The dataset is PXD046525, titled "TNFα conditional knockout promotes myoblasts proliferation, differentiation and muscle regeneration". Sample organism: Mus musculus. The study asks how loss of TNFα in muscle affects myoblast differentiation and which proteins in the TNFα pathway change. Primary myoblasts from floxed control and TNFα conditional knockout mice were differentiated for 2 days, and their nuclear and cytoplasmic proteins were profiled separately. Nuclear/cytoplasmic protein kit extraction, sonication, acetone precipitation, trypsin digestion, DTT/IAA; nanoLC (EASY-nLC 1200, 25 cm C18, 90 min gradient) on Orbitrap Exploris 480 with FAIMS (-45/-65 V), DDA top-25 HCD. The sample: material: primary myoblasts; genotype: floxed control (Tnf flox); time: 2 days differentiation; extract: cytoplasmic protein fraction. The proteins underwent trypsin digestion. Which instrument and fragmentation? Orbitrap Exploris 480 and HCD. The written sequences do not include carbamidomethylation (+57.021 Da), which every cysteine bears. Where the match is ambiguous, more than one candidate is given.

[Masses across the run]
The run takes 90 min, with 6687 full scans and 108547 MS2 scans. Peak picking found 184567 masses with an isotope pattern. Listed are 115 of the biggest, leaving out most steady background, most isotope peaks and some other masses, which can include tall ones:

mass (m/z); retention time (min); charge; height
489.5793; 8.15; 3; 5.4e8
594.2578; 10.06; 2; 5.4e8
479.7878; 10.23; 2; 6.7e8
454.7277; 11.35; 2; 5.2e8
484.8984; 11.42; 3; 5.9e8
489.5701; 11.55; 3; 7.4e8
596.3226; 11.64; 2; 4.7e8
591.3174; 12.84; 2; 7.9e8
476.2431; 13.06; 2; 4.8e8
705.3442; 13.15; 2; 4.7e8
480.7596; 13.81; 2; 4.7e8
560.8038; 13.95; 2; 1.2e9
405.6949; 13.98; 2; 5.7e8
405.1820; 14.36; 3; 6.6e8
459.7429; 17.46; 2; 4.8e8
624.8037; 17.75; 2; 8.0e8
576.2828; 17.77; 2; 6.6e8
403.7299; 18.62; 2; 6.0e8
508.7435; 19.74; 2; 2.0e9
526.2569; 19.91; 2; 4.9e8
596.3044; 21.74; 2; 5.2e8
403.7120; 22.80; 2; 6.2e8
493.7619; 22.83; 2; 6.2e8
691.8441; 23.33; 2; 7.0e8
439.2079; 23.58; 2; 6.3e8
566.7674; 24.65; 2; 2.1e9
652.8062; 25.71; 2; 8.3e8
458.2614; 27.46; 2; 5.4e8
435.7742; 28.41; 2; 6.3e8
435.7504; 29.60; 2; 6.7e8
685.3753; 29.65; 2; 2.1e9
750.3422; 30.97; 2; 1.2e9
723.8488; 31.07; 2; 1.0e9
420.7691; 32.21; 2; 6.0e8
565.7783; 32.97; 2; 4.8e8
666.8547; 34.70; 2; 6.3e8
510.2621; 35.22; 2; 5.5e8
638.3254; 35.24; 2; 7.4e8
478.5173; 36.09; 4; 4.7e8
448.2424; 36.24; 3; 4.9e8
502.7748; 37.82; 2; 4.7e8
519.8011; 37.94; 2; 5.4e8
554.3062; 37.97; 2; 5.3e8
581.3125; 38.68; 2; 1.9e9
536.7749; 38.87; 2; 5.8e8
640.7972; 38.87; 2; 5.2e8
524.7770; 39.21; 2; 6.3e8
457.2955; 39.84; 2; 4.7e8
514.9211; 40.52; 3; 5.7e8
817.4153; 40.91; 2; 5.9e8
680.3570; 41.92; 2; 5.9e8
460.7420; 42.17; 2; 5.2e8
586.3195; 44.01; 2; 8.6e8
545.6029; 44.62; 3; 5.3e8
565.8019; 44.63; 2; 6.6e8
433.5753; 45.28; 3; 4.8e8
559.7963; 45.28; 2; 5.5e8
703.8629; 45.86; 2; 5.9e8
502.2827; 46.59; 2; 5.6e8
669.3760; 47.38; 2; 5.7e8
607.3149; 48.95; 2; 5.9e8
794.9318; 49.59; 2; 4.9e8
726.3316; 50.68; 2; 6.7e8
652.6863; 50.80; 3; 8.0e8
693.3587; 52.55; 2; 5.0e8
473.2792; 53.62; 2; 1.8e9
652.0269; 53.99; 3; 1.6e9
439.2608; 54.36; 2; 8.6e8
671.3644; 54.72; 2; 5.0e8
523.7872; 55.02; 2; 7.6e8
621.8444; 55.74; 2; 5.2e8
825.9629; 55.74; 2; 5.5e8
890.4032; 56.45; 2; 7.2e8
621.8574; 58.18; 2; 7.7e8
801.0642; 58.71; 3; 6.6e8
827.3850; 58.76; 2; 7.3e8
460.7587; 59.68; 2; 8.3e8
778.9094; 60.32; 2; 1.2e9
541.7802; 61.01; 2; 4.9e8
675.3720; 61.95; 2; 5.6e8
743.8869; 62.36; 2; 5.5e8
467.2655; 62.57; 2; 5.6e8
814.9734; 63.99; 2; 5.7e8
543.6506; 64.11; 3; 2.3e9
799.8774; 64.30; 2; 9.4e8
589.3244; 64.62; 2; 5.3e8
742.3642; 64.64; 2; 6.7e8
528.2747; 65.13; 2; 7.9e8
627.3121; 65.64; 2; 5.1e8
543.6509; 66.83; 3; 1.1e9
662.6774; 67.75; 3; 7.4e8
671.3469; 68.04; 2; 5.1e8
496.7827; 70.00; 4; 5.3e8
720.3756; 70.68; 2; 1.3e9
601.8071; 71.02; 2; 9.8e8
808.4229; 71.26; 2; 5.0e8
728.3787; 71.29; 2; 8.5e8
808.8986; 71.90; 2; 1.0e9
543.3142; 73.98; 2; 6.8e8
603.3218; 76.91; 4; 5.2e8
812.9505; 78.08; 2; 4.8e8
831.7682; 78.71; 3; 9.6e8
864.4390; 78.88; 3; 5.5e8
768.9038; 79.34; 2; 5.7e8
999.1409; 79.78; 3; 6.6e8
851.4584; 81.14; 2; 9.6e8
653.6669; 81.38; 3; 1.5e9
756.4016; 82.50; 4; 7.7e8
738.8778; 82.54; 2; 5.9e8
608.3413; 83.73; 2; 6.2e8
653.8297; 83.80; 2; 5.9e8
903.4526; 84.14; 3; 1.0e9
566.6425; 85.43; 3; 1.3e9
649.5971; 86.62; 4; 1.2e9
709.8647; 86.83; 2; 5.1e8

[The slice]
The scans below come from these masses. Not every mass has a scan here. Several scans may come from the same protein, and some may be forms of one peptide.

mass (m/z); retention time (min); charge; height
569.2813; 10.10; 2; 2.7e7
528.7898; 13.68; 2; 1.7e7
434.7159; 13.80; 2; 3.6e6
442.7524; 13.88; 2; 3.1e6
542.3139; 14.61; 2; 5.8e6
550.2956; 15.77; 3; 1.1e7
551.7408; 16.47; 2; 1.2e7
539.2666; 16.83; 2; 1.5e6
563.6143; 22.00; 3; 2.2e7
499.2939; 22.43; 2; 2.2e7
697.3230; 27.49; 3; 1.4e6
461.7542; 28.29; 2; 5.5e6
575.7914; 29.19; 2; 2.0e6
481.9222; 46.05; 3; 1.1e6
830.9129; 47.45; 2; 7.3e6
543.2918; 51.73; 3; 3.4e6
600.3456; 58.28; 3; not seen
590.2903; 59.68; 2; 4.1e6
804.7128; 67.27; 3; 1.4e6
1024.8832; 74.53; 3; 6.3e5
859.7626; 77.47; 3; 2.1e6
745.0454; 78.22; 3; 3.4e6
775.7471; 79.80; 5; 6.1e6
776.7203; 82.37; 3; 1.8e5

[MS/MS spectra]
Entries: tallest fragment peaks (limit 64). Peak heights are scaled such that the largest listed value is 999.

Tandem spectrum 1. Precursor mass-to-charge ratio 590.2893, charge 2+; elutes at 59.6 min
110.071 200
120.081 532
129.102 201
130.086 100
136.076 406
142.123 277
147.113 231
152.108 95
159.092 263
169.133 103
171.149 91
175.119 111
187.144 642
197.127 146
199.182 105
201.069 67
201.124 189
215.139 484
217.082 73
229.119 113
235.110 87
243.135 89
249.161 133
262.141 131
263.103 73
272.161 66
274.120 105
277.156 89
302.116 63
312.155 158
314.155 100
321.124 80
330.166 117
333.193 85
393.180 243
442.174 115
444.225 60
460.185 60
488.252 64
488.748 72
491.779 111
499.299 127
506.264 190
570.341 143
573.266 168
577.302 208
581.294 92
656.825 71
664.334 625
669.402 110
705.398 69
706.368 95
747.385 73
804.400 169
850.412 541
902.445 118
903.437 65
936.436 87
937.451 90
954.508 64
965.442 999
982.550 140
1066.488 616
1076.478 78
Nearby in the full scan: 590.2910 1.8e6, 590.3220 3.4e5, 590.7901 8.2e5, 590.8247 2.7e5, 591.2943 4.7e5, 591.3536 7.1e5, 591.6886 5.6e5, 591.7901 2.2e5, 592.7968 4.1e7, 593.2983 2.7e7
Matches:
  LTDWSALMDK: 99%
Protein: Serine/threonine-protein kinase N2 (Pkn2, Q8BWW9)
Fragment assignments: 965.442 y8, 187.144 a2, 664.334 y6, 1066.488 y9, 850.412 y7, 215.139 b2, 159.092 imm W, 393.180 y3, 147.113 y1, 577.302 y5, 129.102 y1-H2O, 506.264 y4, 312.155 b3-H2O, 197.127 b2-H2O, 262.141 y2, 330.166 b3, 274.120 internal-WS, 130.086 y1-NH3, 217.082 internal-TD, 272.161 internal-SAL, 488.252 y4-H2O, 302.116 internal-DW, 460.185 internal-DWSA

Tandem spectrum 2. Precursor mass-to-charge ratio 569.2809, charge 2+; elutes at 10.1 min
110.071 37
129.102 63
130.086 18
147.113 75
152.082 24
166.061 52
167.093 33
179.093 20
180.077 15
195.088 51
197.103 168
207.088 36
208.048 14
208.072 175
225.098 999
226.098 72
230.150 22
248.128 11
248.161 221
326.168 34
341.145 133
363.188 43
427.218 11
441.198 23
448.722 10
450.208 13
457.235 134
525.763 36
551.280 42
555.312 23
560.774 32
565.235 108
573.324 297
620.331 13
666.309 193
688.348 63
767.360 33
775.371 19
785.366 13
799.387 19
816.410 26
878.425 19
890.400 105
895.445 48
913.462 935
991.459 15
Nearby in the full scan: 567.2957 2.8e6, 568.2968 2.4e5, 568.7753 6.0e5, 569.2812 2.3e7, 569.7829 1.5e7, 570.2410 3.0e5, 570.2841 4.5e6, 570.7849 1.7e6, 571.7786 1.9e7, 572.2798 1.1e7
Matches:
  SHPQDPIDTK: 99%
Protein: Glutamine--tRNA ligase (Qars1, Q8BML9)
Fragment assignments: 225.098 b2, 913.462 y8, 573.324 y5, 248.161 y2, 666.309 internal-PQDPID, 197.103 a2, 457.235 y8^2, 341.145 internal-PQD, 565.235 b5, 890.400 b8, 147.113 y1, 688.348 y6, 129.102 y1-H2O, 895.445 y8-H2O, 363.188 y3, 551.280 internal-PQDPI, 110.071 imm H, 207.088 b2-H2O, 525.763 y9^2, 326.168 internal-DPI, 816.410 y7, 555.312 y5-H2O, 441.198 internal-DPID, 230.150 y2-H2O, 775.371 b7, 799.387 y7-NH3, 130.086 y1-NH3, 450.208 b4, 427.218 internal-PIDT, 448.722 y8-NH3^2

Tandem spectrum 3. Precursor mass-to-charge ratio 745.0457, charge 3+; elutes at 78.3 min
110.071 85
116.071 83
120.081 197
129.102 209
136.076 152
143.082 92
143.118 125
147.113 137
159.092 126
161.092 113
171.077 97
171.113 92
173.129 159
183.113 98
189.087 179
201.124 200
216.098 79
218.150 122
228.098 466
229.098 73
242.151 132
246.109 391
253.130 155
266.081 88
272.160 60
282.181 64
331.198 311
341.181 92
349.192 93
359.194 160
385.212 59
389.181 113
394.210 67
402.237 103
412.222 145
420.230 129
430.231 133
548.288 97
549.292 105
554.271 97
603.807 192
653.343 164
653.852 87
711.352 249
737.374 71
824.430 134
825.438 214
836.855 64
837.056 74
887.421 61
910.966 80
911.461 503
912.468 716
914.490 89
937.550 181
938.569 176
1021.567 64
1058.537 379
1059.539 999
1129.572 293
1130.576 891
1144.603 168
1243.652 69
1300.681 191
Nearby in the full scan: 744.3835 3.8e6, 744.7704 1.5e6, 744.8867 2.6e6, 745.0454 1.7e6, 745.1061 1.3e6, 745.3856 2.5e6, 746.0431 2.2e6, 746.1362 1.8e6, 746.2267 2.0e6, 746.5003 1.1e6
Matches: not identified
Some peaks fit a peptide that may have been co-isolated: STGLAFSLYQAMAK, charge 2, m/z 744.38; its peaks: 147.113 y1, 189.087 b2, 218.150 y2, 246.109 b3, 349.192 y3, 359.194 b4, 420.230 y4, 430.231 b5, 548.288 y5, 711.352 y6, 824.430 y7, 911.461 y8, 1058.537 y9, 1129.572 y10

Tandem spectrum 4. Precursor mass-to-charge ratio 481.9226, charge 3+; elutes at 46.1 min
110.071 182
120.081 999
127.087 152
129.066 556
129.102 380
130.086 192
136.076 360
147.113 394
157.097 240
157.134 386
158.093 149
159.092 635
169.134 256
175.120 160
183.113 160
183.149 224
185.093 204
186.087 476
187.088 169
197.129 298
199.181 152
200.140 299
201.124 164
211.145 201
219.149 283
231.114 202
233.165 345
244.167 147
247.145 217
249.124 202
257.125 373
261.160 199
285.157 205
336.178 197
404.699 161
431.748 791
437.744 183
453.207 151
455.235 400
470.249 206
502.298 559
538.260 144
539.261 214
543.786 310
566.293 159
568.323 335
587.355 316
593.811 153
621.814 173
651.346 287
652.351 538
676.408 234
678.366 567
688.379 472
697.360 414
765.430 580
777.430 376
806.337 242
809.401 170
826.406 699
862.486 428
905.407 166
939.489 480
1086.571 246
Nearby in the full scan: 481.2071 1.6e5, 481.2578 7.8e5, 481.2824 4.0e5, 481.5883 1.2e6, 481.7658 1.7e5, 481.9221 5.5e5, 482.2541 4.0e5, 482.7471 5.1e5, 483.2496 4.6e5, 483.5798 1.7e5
Matches:
  ALQLLVNYHGCR: 90%
Protein: Alpha-tocopherol transfer protein-like (Ttpal, Q9D3D0)
Fragment assignments: 157.134 a2, 136.076 imm Y, 806.337 y6, 110.071 imm H, 621.814 y10-NH3^2, 905.407 y7, 175.120 y1, 566.293 y9^2, 453.207 y7^2, 158.093 y1-NH3

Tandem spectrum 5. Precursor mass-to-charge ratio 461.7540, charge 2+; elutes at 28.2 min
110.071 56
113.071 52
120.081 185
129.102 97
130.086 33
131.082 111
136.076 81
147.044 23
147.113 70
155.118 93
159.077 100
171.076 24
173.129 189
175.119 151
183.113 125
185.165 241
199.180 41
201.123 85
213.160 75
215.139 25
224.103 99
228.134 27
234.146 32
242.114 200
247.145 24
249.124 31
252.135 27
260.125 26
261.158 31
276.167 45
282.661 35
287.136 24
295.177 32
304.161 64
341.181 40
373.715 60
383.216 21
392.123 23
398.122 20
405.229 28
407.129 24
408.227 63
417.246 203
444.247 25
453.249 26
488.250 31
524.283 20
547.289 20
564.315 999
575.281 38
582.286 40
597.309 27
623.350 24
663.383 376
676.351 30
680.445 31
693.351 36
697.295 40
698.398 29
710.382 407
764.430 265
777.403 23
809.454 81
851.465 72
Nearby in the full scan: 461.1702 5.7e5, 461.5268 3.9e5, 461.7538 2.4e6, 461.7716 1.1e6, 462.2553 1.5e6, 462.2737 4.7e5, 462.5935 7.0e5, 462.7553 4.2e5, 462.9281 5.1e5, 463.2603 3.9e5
Matches:
  ASTVFIER: 99%
Protein: Glutamine--tRNA ligase (Qars1, Q8BML9)
Fragment assignments: 564.315 y4, 663.383 y5, 764.430 y6, 417.246 y3, 242.114 b3-H2O, 173.129 internal-TV-CO, 120.081 imm F, 175.119 y1, 183.113 internal-TV-H2O, 131.082 a2, 159.077 b2, 201.123 internal-TV, 851.465 y7, 304.161 y2, 373.715 y6-H2O^2, 341.181 b4-H2O, 282.661 y4^2, 261.158 internal-FI, 488.250 b5-H2O, 260.125 b3, 247.145 internal-VF, 287.136 y2-NH3, 547.289 y4-NH3

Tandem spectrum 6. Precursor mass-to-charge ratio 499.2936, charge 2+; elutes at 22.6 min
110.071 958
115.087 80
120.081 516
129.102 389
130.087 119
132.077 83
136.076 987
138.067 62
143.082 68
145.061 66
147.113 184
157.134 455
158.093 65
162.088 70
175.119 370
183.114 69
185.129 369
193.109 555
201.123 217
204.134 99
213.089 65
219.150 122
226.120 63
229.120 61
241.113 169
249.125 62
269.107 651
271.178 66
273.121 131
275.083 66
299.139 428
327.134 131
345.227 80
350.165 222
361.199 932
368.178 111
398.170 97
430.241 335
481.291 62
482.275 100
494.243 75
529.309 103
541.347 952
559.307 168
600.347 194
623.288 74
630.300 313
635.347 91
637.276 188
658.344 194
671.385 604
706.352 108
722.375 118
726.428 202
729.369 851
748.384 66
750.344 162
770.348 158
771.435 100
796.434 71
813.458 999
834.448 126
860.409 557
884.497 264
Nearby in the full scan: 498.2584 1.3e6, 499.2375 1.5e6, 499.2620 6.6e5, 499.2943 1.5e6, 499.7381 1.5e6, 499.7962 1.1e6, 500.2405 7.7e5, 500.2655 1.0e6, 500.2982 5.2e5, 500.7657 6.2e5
Matches:
  LASGQPVGLR: 99%
Protein: Glutamine--tRNA ligase (Qars1, Q8BML9)
Fragment assignments: 813.458 y8, 541.347 y5, 157.134 a2, 175.119 y1, 185.129 b2, 884.497 y9, 726.428 y7, 273.121 internal-SGQ, 635.347 b7-H2O, 345.227 y3, 796.434 y8-NH3, 271.178 y5^2, 158.093 y1-NH3
Likely co-fragmented peptide: HMVGPDWR, charge 2, m/z 499.24; its peaks: 269.107 b2, 361.199 y2, 368.178 b3, 630.300 y5, 637.276 b6, 729.369 y6, 860.409 y7

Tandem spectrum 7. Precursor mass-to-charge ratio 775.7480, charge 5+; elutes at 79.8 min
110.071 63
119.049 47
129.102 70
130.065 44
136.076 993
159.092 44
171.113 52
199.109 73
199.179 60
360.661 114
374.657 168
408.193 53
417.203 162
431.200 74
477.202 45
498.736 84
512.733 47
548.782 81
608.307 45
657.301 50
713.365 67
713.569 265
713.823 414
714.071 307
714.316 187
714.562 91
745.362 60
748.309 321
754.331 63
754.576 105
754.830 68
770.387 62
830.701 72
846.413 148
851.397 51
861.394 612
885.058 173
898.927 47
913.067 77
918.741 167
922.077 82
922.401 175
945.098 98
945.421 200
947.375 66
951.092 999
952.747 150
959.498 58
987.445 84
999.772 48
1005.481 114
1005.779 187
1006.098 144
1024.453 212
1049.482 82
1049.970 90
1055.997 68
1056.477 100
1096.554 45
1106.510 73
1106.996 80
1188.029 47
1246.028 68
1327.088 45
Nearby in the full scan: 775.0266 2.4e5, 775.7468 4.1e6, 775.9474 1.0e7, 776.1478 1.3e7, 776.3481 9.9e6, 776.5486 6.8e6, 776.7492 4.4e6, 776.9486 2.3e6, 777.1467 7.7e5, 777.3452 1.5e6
Matches:
  TGDKWCIYPTYDYTHCLCDSIEHITHSLCTK: 99%
Protein: Glutamine--tRNA ligase (Qars1, Q8BML9)
Fragment assignments: 951.092 y23^3, 136.076 imm Y, 861.394 b7, 748.309 b6, 1024.453 b8, 885.058 y21^3, 374.657 b6^2, 918.741 y22^3, 846.413 y7, 987.445 y16^2, 548.782 y9^2, 431.200 b7^2, 199.109 internal-PT, 1106.510 y18^2, 830.701 y20^3, 129.102 y1-H2O, 1055.997 y17^2, 713.365 y12^2, 110.071 imm H, 745.362 y6, 959.498 y8, 408.193 y3, 171.113 internal-PT-CO, 1188.029 y19^2, 512.733 b8^2, 898.927 y15-NH3^2, 477.202 internal-PTYD, 1327.088 y21^2, 608.307 y5, 1096.554 y9, 159.092 imm W

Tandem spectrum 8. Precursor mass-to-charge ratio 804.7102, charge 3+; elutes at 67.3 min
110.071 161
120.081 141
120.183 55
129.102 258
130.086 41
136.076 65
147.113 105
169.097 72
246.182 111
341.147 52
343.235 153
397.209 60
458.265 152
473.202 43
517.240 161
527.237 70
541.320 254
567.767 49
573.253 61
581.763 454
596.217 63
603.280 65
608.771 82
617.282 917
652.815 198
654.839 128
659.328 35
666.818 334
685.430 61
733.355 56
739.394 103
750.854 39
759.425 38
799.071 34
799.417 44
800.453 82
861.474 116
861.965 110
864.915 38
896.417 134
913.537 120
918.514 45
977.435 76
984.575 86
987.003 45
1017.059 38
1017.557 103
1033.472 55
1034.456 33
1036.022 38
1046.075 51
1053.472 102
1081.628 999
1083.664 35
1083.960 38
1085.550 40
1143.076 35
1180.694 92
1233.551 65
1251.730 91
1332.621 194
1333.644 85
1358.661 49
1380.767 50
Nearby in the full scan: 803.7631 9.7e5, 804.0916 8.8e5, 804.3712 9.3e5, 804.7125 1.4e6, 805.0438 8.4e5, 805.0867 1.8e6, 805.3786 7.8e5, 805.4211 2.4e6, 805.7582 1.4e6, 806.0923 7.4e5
Matches:
  KELEEMIENLEPHMDDPDVK selected as M+1: 50%
Protein: Serine/threonine-protein phosphatase 4 regulatory subunit 1 (Ppp4r1, Q8K2V1), if the peptide is right
Fragment assignments: 129.102 y1-H2O, 110.071 imm H, 343.235 a3, 458.265 y4, 246.182 y2, 147.113 y1, 1053.472 y9, 977.435 b16^2, 527.237 y9^2, 1358.661 b11, 130.086 y1-NH3

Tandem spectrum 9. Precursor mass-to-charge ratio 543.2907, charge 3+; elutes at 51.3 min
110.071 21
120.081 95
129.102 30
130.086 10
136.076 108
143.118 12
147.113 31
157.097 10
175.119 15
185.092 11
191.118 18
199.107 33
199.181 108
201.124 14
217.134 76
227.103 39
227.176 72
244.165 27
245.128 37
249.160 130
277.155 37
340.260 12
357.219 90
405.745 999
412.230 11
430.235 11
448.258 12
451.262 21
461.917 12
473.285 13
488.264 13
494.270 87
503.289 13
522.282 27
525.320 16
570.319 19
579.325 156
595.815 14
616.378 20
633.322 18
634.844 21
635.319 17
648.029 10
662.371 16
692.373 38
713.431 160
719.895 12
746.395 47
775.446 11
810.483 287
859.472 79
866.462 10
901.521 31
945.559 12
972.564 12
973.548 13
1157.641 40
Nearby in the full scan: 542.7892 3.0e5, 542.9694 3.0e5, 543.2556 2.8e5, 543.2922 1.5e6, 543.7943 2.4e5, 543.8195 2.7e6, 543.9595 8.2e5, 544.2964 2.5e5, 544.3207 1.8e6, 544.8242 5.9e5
Matches:
  FPPEPN(deam)GILHIGHAK: 98%
Protein: Glutamine--tRNA ligase (Qars1, Q8BML9)
Fragment assignments: 579.325 y11^2, 120.081 imm F, 494.270 y14^3, 217.134 a2, 1157.641 y11, 692.373 y13^2, 245.128 b2, 147.113 y1, 129.102 y1-H2O, 522.282 y10-NH3^2, 110.071 imm H, 634.844 y12-H2O^2, 662.371 y6, 201.124 y2-NH3, 473.285 y9^2, 945.559 y9, 461.917 y13^3, 412.230 y4, 130.086 y1-NH3

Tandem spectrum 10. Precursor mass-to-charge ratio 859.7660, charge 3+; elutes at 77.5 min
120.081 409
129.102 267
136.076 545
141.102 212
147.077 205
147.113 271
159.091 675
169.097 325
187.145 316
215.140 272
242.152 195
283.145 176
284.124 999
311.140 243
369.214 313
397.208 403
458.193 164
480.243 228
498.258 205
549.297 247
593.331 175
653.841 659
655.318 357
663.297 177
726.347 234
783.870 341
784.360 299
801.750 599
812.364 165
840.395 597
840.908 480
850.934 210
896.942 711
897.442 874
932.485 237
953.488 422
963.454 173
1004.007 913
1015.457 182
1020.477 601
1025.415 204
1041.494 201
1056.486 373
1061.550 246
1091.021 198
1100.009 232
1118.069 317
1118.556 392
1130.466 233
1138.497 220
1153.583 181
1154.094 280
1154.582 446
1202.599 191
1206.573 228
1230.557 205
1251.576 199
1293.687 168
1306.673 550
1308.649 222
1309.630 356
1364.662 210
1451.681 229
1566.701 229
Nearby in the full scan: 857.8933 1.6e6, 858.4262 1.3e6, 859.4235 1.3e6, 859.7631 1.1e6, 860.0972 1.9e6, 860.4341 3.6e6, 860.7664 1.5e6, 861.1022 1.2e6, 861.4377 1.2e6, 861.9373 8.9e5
Matches:
  SSPADITILLDSSASVGSHNFETTK: 99%
Protein: Collagen alpha-1(VI) chain (Col6a1, Q04857)
Fragment assignments: 284.124 internal-PAD, 1004.007 y19^2, 897.442 y17^2 M+1, 896.942 y17^2, 1020.477 y9, 840.395 y16^2, 953.488 y18^2, 120.081 imm F, 397.208 internal-PADI, 783.870 y15^2, 1118.069 y21^2, 1154.094 y22^2 M+1, 147.113 y1, 129.102 y1-H2O, 726.347 y14^2, 1566.701 y15, 1451.681 y14, 1206.573 y11, 1364.662 y13, 147.077 a2, 498.258 internal-PADIT, 1041.494 b21-H2O^2, 1153.583 y22^2, 963.454 y8, 458.193 b5

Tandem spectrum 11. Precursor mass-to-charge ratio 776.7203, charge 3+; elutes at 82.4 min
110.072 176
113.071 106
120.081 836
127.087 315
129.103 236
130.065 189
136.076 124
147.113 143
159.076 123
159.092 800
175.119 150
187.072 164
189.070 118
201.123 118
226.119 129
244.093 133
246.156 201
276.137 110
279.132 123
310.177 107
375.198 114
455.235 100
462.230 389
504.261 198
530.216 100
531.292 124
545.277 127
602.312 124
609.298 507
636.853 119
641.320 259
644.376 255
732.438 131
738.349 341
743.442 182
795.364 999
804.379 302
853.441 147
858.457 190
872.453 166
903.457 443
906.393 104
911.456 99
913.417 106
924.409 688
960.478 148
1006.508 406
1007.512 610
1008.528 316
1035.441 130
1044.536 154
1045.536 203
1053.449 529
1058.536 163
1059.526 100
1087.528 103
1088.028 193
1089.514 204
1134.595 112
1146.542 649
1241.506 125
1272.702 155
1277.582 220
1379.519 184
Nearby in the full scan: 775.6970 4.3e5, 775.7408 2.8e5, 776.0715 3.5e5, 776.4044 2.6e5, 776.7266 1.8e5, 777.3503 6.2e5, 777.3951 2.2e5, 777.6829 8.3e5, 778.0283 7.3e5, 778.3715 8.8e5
Matches:
  GPPGHVGPPGPDECEILDIIMK: 75%
Protein: Collagen alpha-1(VI) chain (Col6a1, Q04857), if the peptide is right
Fragment assignments: 738.349 y12^2, 127.087 a2, 129.103 y1-H2O, 1088.028 y20^2 M+1, 110.072 imm H, 853.441 b10, 147.113 y1, 732.438 y6, 545.277 b6, 602.312 b7, 1134.595 y9, 310.177 y5^2, 1087.528 y20^2

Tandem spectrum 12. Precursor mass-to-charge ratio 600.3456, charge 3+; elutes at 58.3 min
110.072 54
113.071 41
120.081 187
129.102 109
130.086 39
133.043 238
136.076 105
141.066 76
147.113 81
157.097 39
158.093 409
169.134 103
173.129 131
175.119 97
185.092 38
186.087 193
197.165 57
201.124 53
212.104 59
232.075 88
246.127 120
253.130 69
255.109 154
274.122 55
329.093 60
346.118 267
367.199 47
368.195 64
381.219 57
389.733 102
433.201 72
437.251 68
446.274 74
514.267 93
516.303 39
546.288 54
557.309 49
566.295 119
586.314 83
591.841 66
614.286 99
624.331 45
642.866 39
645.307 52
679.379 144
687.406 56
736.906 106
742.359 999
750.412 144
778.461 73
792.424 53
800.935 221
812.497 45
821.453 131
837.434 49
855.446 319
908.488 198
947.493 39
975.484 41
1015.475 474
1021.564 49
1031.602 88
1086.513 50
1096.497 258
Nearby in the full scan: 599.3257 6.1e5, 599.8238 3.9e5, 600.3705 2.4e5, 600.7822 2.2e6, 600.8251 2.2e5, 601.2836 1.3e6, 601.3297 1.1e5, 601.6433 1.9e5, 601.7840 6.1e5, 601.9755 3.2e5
Matches:
  KIHTGLQLSAALEYVR: 99%
Protein: Glutamine--tRNA ligase (Qars1, Q8BML9)
Fragment assignments: 158.093 y1-NH3, 908.488 y8, 679.379 y5, 750.412 y6, 821.453 y7, 566.295 y4, 136.076 imm Y, 389.733 b7^2, 175.119 y1, 1031.602 b10-H2O, 446.274 b8^2, 778.461 b7, 437.251 y3, 381.219 b7-NH3^2, 110.072 imm H, 1021.564 y9, 367.199 y6-NH3^2, 516.303 b10-H2O^2

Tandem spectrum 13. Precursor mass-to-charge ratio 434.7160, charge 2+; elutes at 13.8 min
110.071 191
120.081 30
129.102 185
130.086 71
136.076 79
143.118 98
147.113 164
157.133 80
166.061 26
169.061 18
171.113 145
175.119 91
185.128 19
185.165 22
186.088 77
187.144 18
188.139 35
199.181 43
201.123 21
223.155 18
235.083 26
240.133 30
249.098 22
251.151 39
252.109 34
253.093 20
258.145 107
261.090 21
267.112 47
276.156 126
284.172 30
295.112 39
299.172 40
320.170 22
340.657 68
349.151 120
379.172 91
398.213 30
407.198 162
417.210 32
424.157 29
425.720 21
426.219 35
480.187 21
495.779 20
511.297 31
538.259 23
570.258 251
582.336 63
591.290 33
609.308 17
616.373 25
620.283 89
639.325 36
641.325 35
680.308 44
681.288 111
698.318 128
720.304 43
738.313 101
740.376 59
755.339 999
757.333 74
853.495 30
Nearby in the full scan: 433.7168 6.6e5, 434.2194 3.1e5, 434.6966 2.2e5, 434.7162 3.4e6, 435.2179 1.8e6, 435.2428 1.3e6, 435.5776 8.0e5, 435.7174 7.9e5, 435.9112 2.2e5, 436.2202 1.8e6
Matches:
  LGQEMYK: 90%
Protein: Voltage-gated chloride channel TMC4 (Tmc4, Q7TQ65)
Fragment assignments: 755.339 y6, 570.258 y4, 129.102 y1-H2O, 147.113 y1, 171.113 b2, 698.318 y5, 681.288 y5-NH3, 738.313 y6-NH3, 143.118 a2, 136.076 imm Y, 186.088 internal-GQ, 130.086 y1-NH3, 340.657 y5-H2O^2, 680.308 y5-H2O, 299.172 b3, 295.112 internal-MY, 424.157 internal-EMY, 261.090 internal-EM
Likely co-fragmented peptide: ALEHSALAINHK, charge 3, m/z 435.24; its peaks: 185.128 b2, 284.172 y2, 398.213 y3, 511.297 y4, 538.259 b5, 582.336 y5, 853.495 y8

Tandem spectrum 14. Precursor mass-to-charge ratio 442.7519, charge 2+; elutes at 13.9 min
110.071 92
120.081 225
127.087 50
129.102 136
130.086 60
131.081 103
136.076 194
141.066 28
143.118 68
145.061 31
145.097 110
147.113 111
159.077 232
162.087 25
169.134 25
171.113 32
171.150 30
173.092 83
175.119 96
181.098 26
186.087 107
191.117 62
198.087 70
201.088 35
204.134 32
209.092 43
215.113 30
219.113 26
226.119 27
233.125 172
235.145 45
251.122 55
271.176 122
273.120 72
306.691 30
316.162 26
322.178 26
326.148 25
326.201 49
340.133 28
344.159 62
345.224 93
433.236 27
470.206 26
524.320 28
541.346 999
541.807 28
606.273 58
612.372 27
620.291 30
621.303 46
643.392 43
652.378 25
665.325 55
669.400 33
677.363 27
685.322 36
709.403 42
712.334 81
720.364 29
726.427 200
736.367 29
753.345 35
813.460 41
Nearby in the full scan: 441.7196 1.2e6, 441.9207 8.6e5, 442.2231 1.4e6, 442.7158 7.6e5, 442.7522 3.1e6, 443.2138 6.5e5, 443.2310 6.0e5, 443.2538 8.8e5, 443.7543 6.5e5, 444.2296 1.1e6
Compared with scan 6, the neutral mass is about 113.08 Da lighter. The peaks in common include scan 6's y1, y3, y5, y5^2, y7 and y8.
Matches:
  ASGQPVGLR: 99%
Protein: Glutamine--tRNA ligase (Qars1, Q8BML9)
Fragment assignments: 541.346 y5, 159.077 b2, 726.427 y7, 271.176 y5^2, 186.087 internal-GQ, 131.081 a2, 175.119 y1, 345.224 y3, 273.120 internal-SGQ, 198.087 b3-H2O, 143.118 internal-GL-CO, 344.159 b4, 709.403 y7-NH3, 813.460 y8, 669.400 y6, 171.113 internal-GL, 145.061 internal-SG, 141.066 b2-H2O, 524.320 y5-NH3, 226.119 internal-QP, 316.162 a4, 326.148 b4-H2O, 652.378 y6-NH3

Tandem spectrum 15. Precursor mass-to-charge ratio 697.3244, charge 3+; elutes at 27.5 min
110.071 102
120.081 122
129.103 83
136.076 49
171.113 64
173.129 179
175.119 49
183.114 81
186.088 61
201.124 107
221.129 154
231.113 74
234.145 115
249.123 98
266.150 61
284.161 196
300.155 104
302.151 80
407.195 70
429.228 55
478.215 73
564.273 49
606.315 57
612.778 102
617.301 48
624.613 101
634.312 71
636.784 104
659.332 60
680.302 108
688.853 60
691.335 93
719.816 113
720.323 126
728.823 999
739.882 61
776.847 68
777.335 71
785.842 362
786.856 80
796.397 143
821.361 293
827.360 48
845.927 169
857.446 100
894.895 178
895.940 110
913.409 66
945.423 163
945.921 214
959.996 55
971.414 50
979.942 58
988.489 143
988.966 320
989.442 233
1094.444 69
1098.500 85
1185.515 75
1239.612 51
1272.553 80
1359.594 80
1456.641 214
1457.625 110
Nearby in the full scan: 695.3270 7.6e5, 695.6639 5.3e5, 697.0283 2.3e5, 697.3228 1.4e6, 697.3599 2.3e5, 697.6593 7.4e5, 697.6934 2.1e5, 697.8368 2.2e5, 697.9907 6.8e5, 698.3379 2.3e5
Matches:
  ISTFANPSSSGQCFKDESK: 99%
Protein: Serine/threonine-protein phosphatase 4 regulatory subunit 1 (Ppp4r1, Q8K2V1)
Fragment assignments: 728.823 y13^2, 785.842 y14^2, 821.361 y15^2, 1456.641 y13, 945.921 y17^2 M+1, 284.161 b3-H2O, 173.129 a2, 894.895 y16^2, 945.423 y17^2, 221.129 internal-TF-CO, 720.323 y13-NH3^2, 120.081 imm F, 234.145 y2, 719.816 y13-H2O^2, 680.302 y12^2, 201.124 b2, 636.784 y11^2, 249.123 internal-TF, 1098.500 y9, 129.103 y1-H2O, 183.114 b2-H2O, 1359.594 y12, 1272.553 y11, 1185.515 y10, 231.113 internal-TF-H2O, 478.215 y4, 634.312 b6, 777.335 y14-NH3^2, 407.195 internal-STFA, 776.847 y14-H2O^2, 913.409 y7, 186.088 internal-AN, 979.942 y18-H2O^2, 606.315 y5, 617.301 b6-NH3

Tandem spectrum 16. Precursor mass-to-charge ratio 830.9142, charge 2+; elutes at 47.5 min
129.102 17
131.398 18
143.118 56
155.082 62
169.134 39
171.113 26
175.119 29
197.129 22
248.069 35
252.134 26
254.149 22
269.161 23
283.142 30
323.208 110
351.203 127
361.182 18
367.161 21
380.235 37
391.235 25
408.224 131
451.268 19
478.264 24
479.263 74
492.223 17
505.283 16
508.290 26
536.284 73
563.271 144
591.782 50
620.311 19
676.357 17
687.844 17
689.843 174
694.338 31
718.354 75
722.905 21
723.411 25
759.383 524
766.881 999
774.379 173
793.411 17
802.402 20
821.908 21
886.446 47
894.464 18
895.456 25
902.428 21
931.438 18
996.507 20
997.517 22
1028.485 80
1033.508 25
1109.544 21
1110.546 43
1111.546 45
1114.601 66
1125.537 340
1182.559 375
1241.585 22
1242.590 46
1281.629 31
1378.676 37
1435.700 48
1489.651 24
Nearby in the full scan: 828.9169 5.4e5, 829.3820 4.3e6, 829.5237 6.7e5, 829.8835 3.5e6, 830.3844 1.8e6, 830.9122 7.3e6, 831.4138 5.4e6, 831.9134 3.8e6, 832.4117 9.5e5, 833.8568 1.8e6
Matches:
  GAPGPVGPPGDPGLMGER: 99%
Protein: Collagen alpha-1(VI) chain (Col6a1, Q04857)
Fragment assignments: 766.881 y16^2, 759.383 y7, 1182.559 y12, 1125.537 y11, 689.843 y14^2, 563.271 y11^2, 408.224 internal-PGPVG, 351.203 internal-PGPV, 1028.485 y10, 718.354 y15^2, 479.263 b6, 536.284 b7, 155.082 internal-PG, 591.782 y12^2, 1435.700 y15, 169.134 internal-PV-CO, 1378.676 y14, 1281.629 y13, 283.142 b4, 175.119 y1, 508.290 a7, 252.134 internal-PGP, 254.149 internal-GPV, 197.129 internal-PV, 821.908 precursor-H2O^2, 367.161 internal-PPGD, 802.402 y17^2, 451.268 a6, 931.438 y9, 361.182 y3, 492.223 y4
Likely co-fragmented peptide: GISCMNTTVSESPFK, charge 2, m/z 829.38; its peaks: 171.113 b2, 391.235 y3, 478.264 y4, 694.338 y6, 793.411 y7, 894.464 y8, 1109.544 y10

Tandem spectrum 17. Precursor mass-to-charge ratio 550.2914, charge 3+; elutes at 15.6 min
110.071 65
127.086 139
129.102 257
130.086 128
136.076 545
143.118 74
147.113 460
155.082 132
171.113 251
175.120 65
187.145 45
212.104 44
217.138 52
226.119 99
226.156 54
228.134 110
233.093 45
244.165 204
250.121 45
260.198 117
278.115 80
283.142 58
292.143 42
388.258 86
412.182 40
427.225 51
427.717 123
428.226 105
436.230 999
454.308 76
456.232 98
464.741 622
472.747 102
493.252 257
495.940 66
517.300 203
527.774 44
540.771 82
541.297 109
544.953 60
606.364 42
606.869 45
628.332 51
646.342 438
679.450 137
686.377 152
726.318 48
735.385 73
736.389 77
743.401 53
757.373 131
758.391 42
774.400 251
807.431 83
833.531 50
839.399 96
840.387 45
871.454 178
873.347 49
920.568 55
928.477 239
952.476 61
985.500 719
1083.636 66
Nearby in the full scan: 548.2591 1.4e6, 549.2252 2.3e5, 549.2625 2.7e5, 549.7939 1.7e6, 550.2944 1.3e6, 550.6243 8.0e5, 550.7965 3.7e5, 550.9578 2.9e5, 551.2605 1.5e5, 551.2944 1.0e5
Matches:
  YNCKYSGPPKPLPK: 99%
Protein: NPC intracellular cholesterol transporter 1 (Npc1, O35604)
Fragment assignments: 136.076 imm Y, 147.113 y1, 129.102 y1-H2O, 244.165 y2, 686.377 y12^2, 679.450 y6, 130.086 y1-NH3, 278.115 b2, 454.308 y4, 1083.636 y10, 495.940 y13^3, 920.568 y9, 226.156 y2-H2O, 743.401 y13^2, 833.531 y8, 873.347 b7, 250.121 a2, 606.869 y11^2 M+1, 606.364 y11^2
Likely co-fragmented peptide: LGGPQEEQIK, charge 2, m/z 549.79; its peaks: 171.113 b2, 228.134 b3, 260.198 y2, 388.258 y3, 517.300 y4, 646.342 y5, 774.400 y6, 839.399 b8, 871.454 y7, 928.477 y8, 952.476 b9, 985.500 y9

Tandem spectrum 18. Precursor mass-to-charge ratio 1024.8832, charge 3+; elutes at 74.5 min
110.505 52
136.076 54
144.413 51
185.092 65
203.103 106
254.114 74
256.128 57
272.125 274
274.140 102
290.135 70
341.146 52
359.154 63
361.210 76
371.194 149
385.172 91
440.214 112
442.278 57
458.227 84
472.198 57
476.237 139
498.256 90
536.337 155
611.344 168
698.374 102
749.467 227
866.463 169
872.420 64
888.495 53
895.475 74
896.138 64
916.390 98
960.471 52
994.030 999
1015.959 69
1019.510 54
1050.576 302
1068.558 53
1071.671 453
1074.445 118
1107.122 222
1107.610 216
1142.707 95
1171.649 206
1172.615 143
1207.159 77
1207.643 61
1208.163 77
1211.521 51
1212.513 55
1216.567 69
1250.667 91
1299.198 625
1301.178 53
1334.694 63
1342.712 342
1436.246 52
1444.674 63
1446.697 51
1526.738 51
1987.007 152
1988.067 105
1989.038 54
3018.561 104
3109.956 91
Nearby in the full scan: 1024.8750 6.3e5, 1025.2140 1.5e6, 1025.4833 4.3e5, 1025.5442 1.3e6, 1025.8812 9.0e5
Matches:
  TTSVSPSAELLPDSTSEEVAPPKPPLPGIR: 90%
Protein: CRK SH3-binding GNRP (Rapgef1, Q3UHC1)
Fragment assignments: 994.030 y19^2, 1299.198 y25^2, 1071.671 y10, 1342.712 y26^2, 1050.576 y20^2, 272.125 b3-H2O, 749.467 y7, 1107.122 y21^2, 1171.649 y22^2, 611.344 internal-PSAELL, 536.337 y10^2, 371.194 b4-H2O, 476.237 b5, 203.103 b2, 274.140 internal-SVS, 1142.707 y11, 385.172 internal-PSAE, 1250.667 y24^2, 498.256 internal-PSAEL, 458.227 b5-H2O, 1207.159 y23^2, 290.135 b3, 185.092 b2-H2O, 256.128 internal-PSA, 442.278 y4, 1068.558 b11-H2O

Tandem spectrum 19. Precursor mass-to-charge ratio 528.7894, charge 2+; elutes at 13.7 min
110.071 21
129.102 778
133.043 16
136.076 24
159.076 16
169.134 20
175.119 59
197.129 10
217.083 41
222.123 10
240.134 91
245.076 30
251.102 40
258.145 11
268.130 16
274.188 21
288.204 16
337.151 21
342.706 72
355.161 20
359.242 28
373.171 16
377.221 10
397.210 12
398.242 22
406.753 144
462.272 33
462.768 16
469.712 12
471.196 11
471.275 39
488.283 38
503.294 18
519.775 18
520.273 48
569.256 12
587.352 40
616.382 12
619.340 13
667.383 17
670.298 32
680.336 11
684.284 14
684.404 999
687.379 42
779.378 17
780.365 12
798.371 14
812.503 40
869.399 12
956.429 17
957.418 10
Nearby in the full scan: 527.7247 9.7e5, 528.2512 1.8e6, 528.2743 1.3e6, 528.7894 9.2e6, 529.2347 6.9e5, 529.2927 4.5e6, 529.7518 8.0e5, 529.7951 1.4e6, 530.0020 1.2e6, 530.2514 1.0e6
Matches:
  DEKPVEAIR: 99%
Protein: DnaJ homolog subfamily C member 3 (Dnajc3, Q91YW3)
Fragment assignments: 684.404 y6, 406.753 y7^2, 240.134 internal-EK-H2O, 342.706 y6^2, 175.119 y1, 520.273 precursor-NH3^2, 217.083 a2, 587.352 y5, 812.503 y7, 471.275 y8^2, 488.283 y4, 462.272 y8-H2O^2, 245.076 b2, 359.242 y3, 398.242 y7-NH3^2, 355.161 b3-H2O, 169.134 internal-PV-CO, 667.383 y6-NH3, 288.204 y2, 373.171 b3, 397.210 internal-PVEA, 258.145 internal-EK, 197.129 internal-PV

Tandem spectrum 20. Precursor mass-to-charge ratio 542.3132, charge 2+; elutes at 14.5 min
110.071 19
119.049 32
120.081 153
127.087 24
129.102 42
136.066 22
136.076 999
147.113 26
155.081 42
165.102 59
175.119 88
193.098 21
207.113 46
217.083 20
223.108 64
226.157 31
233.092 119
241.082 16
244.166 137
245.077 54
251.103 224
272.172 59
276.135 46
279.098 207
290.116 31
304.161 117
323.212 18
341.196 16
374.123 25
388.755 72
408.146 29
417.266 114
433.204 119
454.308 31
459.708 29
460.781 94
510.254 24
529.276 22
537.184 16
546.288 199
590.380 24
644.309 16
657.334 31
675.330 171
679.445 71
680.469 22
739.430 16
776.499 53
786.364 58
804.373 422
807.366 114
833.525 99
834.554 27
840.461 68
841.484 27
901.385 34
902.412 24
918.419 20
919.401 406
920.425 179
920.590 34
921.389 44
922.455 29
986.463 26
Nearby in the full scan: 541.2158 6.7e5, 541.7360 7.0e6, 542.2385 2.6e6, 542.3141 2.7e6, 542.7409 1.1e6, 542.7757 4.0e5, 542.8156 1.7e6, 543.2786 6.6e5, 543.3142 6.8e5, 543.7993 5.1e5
Relative to scan 17, this peptide measures about 565.24 Da lighter. The peaks in common include that scan's y1, y2, y4, y6 and y8. Moved by the same mass, divided by the ion's charge: that scan's y13^2 to 460.781 (y9^2 here).
Matches:
  YSGPPKPLPK: 99%
Protein: NPC intracellular cholesterol transporter 1 (Npc1, O35604)
Fragment assignments: 136.076 imm Y, 251.103 b2, 244.166 y2, 233.092 b2-H2O, 417.266 y8^2, 833.525 y8, 460.781 y9^2, 388.755 y7^2, 679.445 y6, 840.461 b8, 223.108 a2, 776.499 y7, 129.102 y1-H2O, 226.157 y2-H2O, 454.308 y4, 290.116 b3-H2O, 147.113 y1
Likely co-fragmented peptide: YDEELEER, charge 2, m/z 541.74; its peaks: 175.119 y1, 279.098 b2, 304.161 y2, 433.204 y3, 537.184 b4, 546.288 y4, 675.330 y5, 804.373 y6, 919.401 y7

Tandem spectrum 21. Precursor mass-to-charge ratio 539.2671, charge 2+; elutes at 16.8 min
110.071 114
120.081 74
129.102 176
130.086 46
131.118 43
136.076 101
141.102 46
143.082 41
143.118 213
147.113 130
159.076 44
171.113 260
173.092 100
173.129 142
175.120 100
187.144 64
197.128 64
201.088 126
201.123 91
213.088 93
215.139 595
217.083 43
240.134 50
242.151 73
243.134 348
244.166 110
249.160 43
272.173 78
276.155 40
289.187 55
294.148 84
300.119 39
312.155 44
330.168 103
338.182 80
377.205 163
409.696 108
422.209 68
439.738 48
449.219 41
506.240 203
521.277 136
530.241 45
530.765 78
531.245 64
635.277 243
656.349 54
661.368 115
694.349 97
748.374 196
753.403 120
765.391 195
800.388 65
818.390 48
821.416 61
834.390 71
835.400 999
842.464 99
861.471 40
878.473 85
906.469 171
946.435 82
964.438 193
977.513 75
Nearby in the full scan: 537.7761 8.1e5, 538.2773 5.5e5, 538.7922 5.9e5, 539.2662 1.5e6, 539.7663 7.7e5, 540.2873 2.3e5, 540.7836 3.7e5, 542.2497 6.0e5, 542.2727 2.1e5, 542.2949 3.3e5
Matches:
  LESLEGCAAK: 99%
Protein: Serine/threonine-protein phosphatase 4 regulatory subunit 1 (Ppp4r1, Q8K2V1)
Fragment assignments: 835.400 y8, 215.139 a2, 243.134 b2, 635.277 y6, 506.240 y5, 748.374 y7, 964.438 y9, 129.102 y1-H2O, 147.113 y1, 409.696 y8-NH3^2, 330.168 b3, 201.123 y2-NH3, 946.435 y9-H2O, 289.187 y3, 130.086 y1-NH3, 312.155 b3-H2O, 217.083 internal-ES, 449.219 y4, 143.082 internal-AA

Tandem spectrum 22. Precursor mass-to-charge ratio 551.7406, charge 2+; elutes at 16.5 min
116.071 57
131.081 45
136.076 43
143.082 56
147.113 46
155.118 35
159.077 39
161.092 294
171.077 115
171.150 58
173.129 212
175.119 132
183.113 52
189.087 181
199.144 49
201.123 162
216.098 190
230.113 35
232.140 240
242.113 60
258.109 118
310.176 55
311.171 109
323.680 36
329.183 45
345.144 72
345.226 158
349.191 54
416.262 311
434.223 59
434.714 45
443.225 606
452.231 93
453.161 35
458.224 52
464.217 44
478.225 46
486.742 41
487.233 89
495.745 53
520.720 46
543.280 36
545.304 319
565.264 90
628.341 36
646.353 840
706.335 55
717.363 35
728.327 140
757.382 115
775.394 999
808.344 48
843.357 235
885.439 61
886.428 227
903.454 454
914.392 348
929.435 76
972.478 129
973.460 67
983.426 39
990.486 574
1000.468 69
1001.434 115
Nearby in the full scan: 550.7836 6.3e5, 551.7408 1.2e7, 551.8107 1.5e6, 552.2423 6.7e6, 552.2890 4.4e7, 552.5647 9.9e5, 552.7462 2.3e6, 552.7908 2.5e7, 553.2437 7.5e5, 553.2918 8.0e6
Matches:
  TSADYTDAMK: 99%
Protein: NPC intracellular cholesterol transporter 1 (Npc1, O35604)
Fragment assignments: 914.392 y8, 161.092 a2, 843.357 y7, 189.087 b2, 728.327 y6, 171.077 b2-H2O, 565.264 y5, 242.113 b3-H2O, 349.191 y3, 147.113 y1, 464.217 y4, 136.076 imm Y

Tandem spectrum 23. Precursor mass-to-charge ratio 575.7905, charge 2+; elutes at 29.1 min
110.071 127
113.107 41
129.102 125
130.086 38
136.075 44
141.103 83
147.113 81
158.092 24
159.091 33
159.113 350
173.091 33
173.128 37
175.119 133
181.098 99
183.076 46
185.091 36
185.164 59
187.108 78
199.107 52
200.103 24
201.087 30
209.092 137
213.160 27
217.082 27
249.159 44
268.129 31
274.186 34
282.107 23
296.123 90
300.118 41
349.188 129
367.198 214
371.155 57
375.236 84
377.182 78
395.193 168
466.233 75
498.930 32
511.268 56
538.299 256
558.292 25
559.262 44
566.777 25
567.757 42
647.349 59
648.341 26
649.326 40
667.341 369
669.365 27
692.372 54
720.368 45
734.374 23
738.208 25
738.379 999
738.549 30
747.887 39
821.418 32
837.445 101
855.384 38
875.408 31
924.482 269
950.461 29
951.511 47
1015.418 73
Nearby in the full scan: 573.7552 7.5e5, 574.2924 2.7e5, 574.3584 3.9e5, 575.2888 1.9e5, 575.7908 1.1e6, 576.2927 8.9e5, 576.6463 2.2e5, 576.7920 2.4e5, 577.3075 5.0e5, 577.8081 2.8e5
Matches:
  EPSVAEYTVR: 99%
Protein: DnaJ homolog subfamily C member 3 (Dnajc3, Q91YW3)
Fragment assignments: 738.379 y6, 667.341 y5, 159.113 internal-SV-CO, 924.482 y8, 538.299 y4, 395.193 b4-H2O, 209.092 b2-H2O, 175.119 y1, 837.445 y7, 296.123 b3-H2O, 375.236 y3, 187.108 internal-SV, 466.233 b5-H2O, 511.268 y9^2, 199.107 a2, 183.076 internal-AE-H2O, 720.368 y6-H2O, 136.075 imm Y, 649.326 y5-H2O, 185.091 internal-PS, 274.186 y2, 173.091 internal-AE-CO, 201.087 internal-AE, 158.092 y1-NH3

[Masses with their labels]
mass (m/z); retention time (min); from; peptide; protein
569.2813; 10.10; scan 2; SHPQDPIDTK; Qars1
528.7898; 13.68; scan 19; DEKPVEAIR; Dnajc3
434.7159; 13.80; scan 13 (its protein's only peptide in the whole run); LGQEMYK; Tmc4 (rests on one peptide)
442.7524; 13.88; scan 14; ASGQPVGLR; Qars1
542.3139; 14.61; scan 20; YSGPPKPLPK; Npc1
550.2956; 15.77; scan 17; YNCKYSGPPKPLPK; Npc1
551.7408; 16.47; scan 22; TSADYTDAMK; Npc1
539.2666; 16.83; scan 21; LESLEGCAAK; Ppp4r1
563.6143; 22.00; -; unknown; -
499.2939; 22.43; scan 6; LASGQPVGLR; Qars1
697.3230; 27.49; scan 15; ISTFANPSSSGQCFKDESK; Ppp4r1
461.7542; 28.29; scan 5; ASTVFIER; Qars1
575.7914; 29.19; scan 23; EPSVAEYTVR; Dnajc3
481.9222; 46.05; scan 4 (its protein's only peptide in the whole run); ALQLLVNYHGCR; Ttpal (rests on one peptide)
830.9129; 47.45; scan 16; GAPGPVGPPGDPGLMGER; Col6a1
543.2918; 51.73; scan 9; FPPEPN(deam)GILHIGHAK; Qars1
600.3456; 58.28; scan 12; KIHTGLQLSAALEYVR; Qars1
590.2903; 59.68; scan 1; LTDWSALMDK; Pkn2
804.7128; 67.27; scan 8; KELEEMIENLEPHMDDPDVK selected as M+1 (uncertain); Ppp4r1, if the peptide is right
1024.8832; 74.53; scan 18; TTSVSPSAELLPDSTSEEVAPPKPPLPGIR; Rapgef1
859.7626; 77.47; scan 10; SSPADITILLDSSASVGSHNFETTK; Col6a1
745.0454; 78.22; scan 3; unknown; -
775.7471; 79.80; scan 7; TGDKWCIYPTYDYTHCLCDSIEHITHSLCTK; Qars1
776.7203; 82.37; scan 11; GPPGHVGPPGPDECEILDIIMK (uncertain); Col6a1, if the peptide is right

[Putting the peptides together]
- Scans 2, 5, 6, 7, 9, 12 and 14: 7 peptides of Glutamine--tRNA ligase (Qars1, Q8BML9). These scans cover residues 80-105, 268-282, 428-458, 609-616 and 630-639 of its 775 residues.
- Scans 10 and 16: 2 peptides of Collagen alpha-1(VI) chain (Col6a1, Q04857). These scans cover residues 490-507 and 822-846 of its 1025 residues. Scan 11 may belong here too.
- Scans 15 and 21: 2 peptides of Serine/threonine-protein phosphatase 4 regulatory subunit 1 (Ppp4r1, Q8K2V1). These scans cover residues 319-337 and 379-388 of its 951 residues. Scan 8 may belong here too.
- Scans 17, 20 and 22: 3 peptides of NPC intracellular cholesterol transporter 1 (Npc1, O35604). These scans cover residues 40-53 and 1046-1055 of its 1277 residues.
- Scans 19 and 23: 2 peptides of DnaJ homolog subfamily C member 3 (Dnajc3, Q91YW3). These scans cover residues 298-307 and 319-327 of its 504 residues.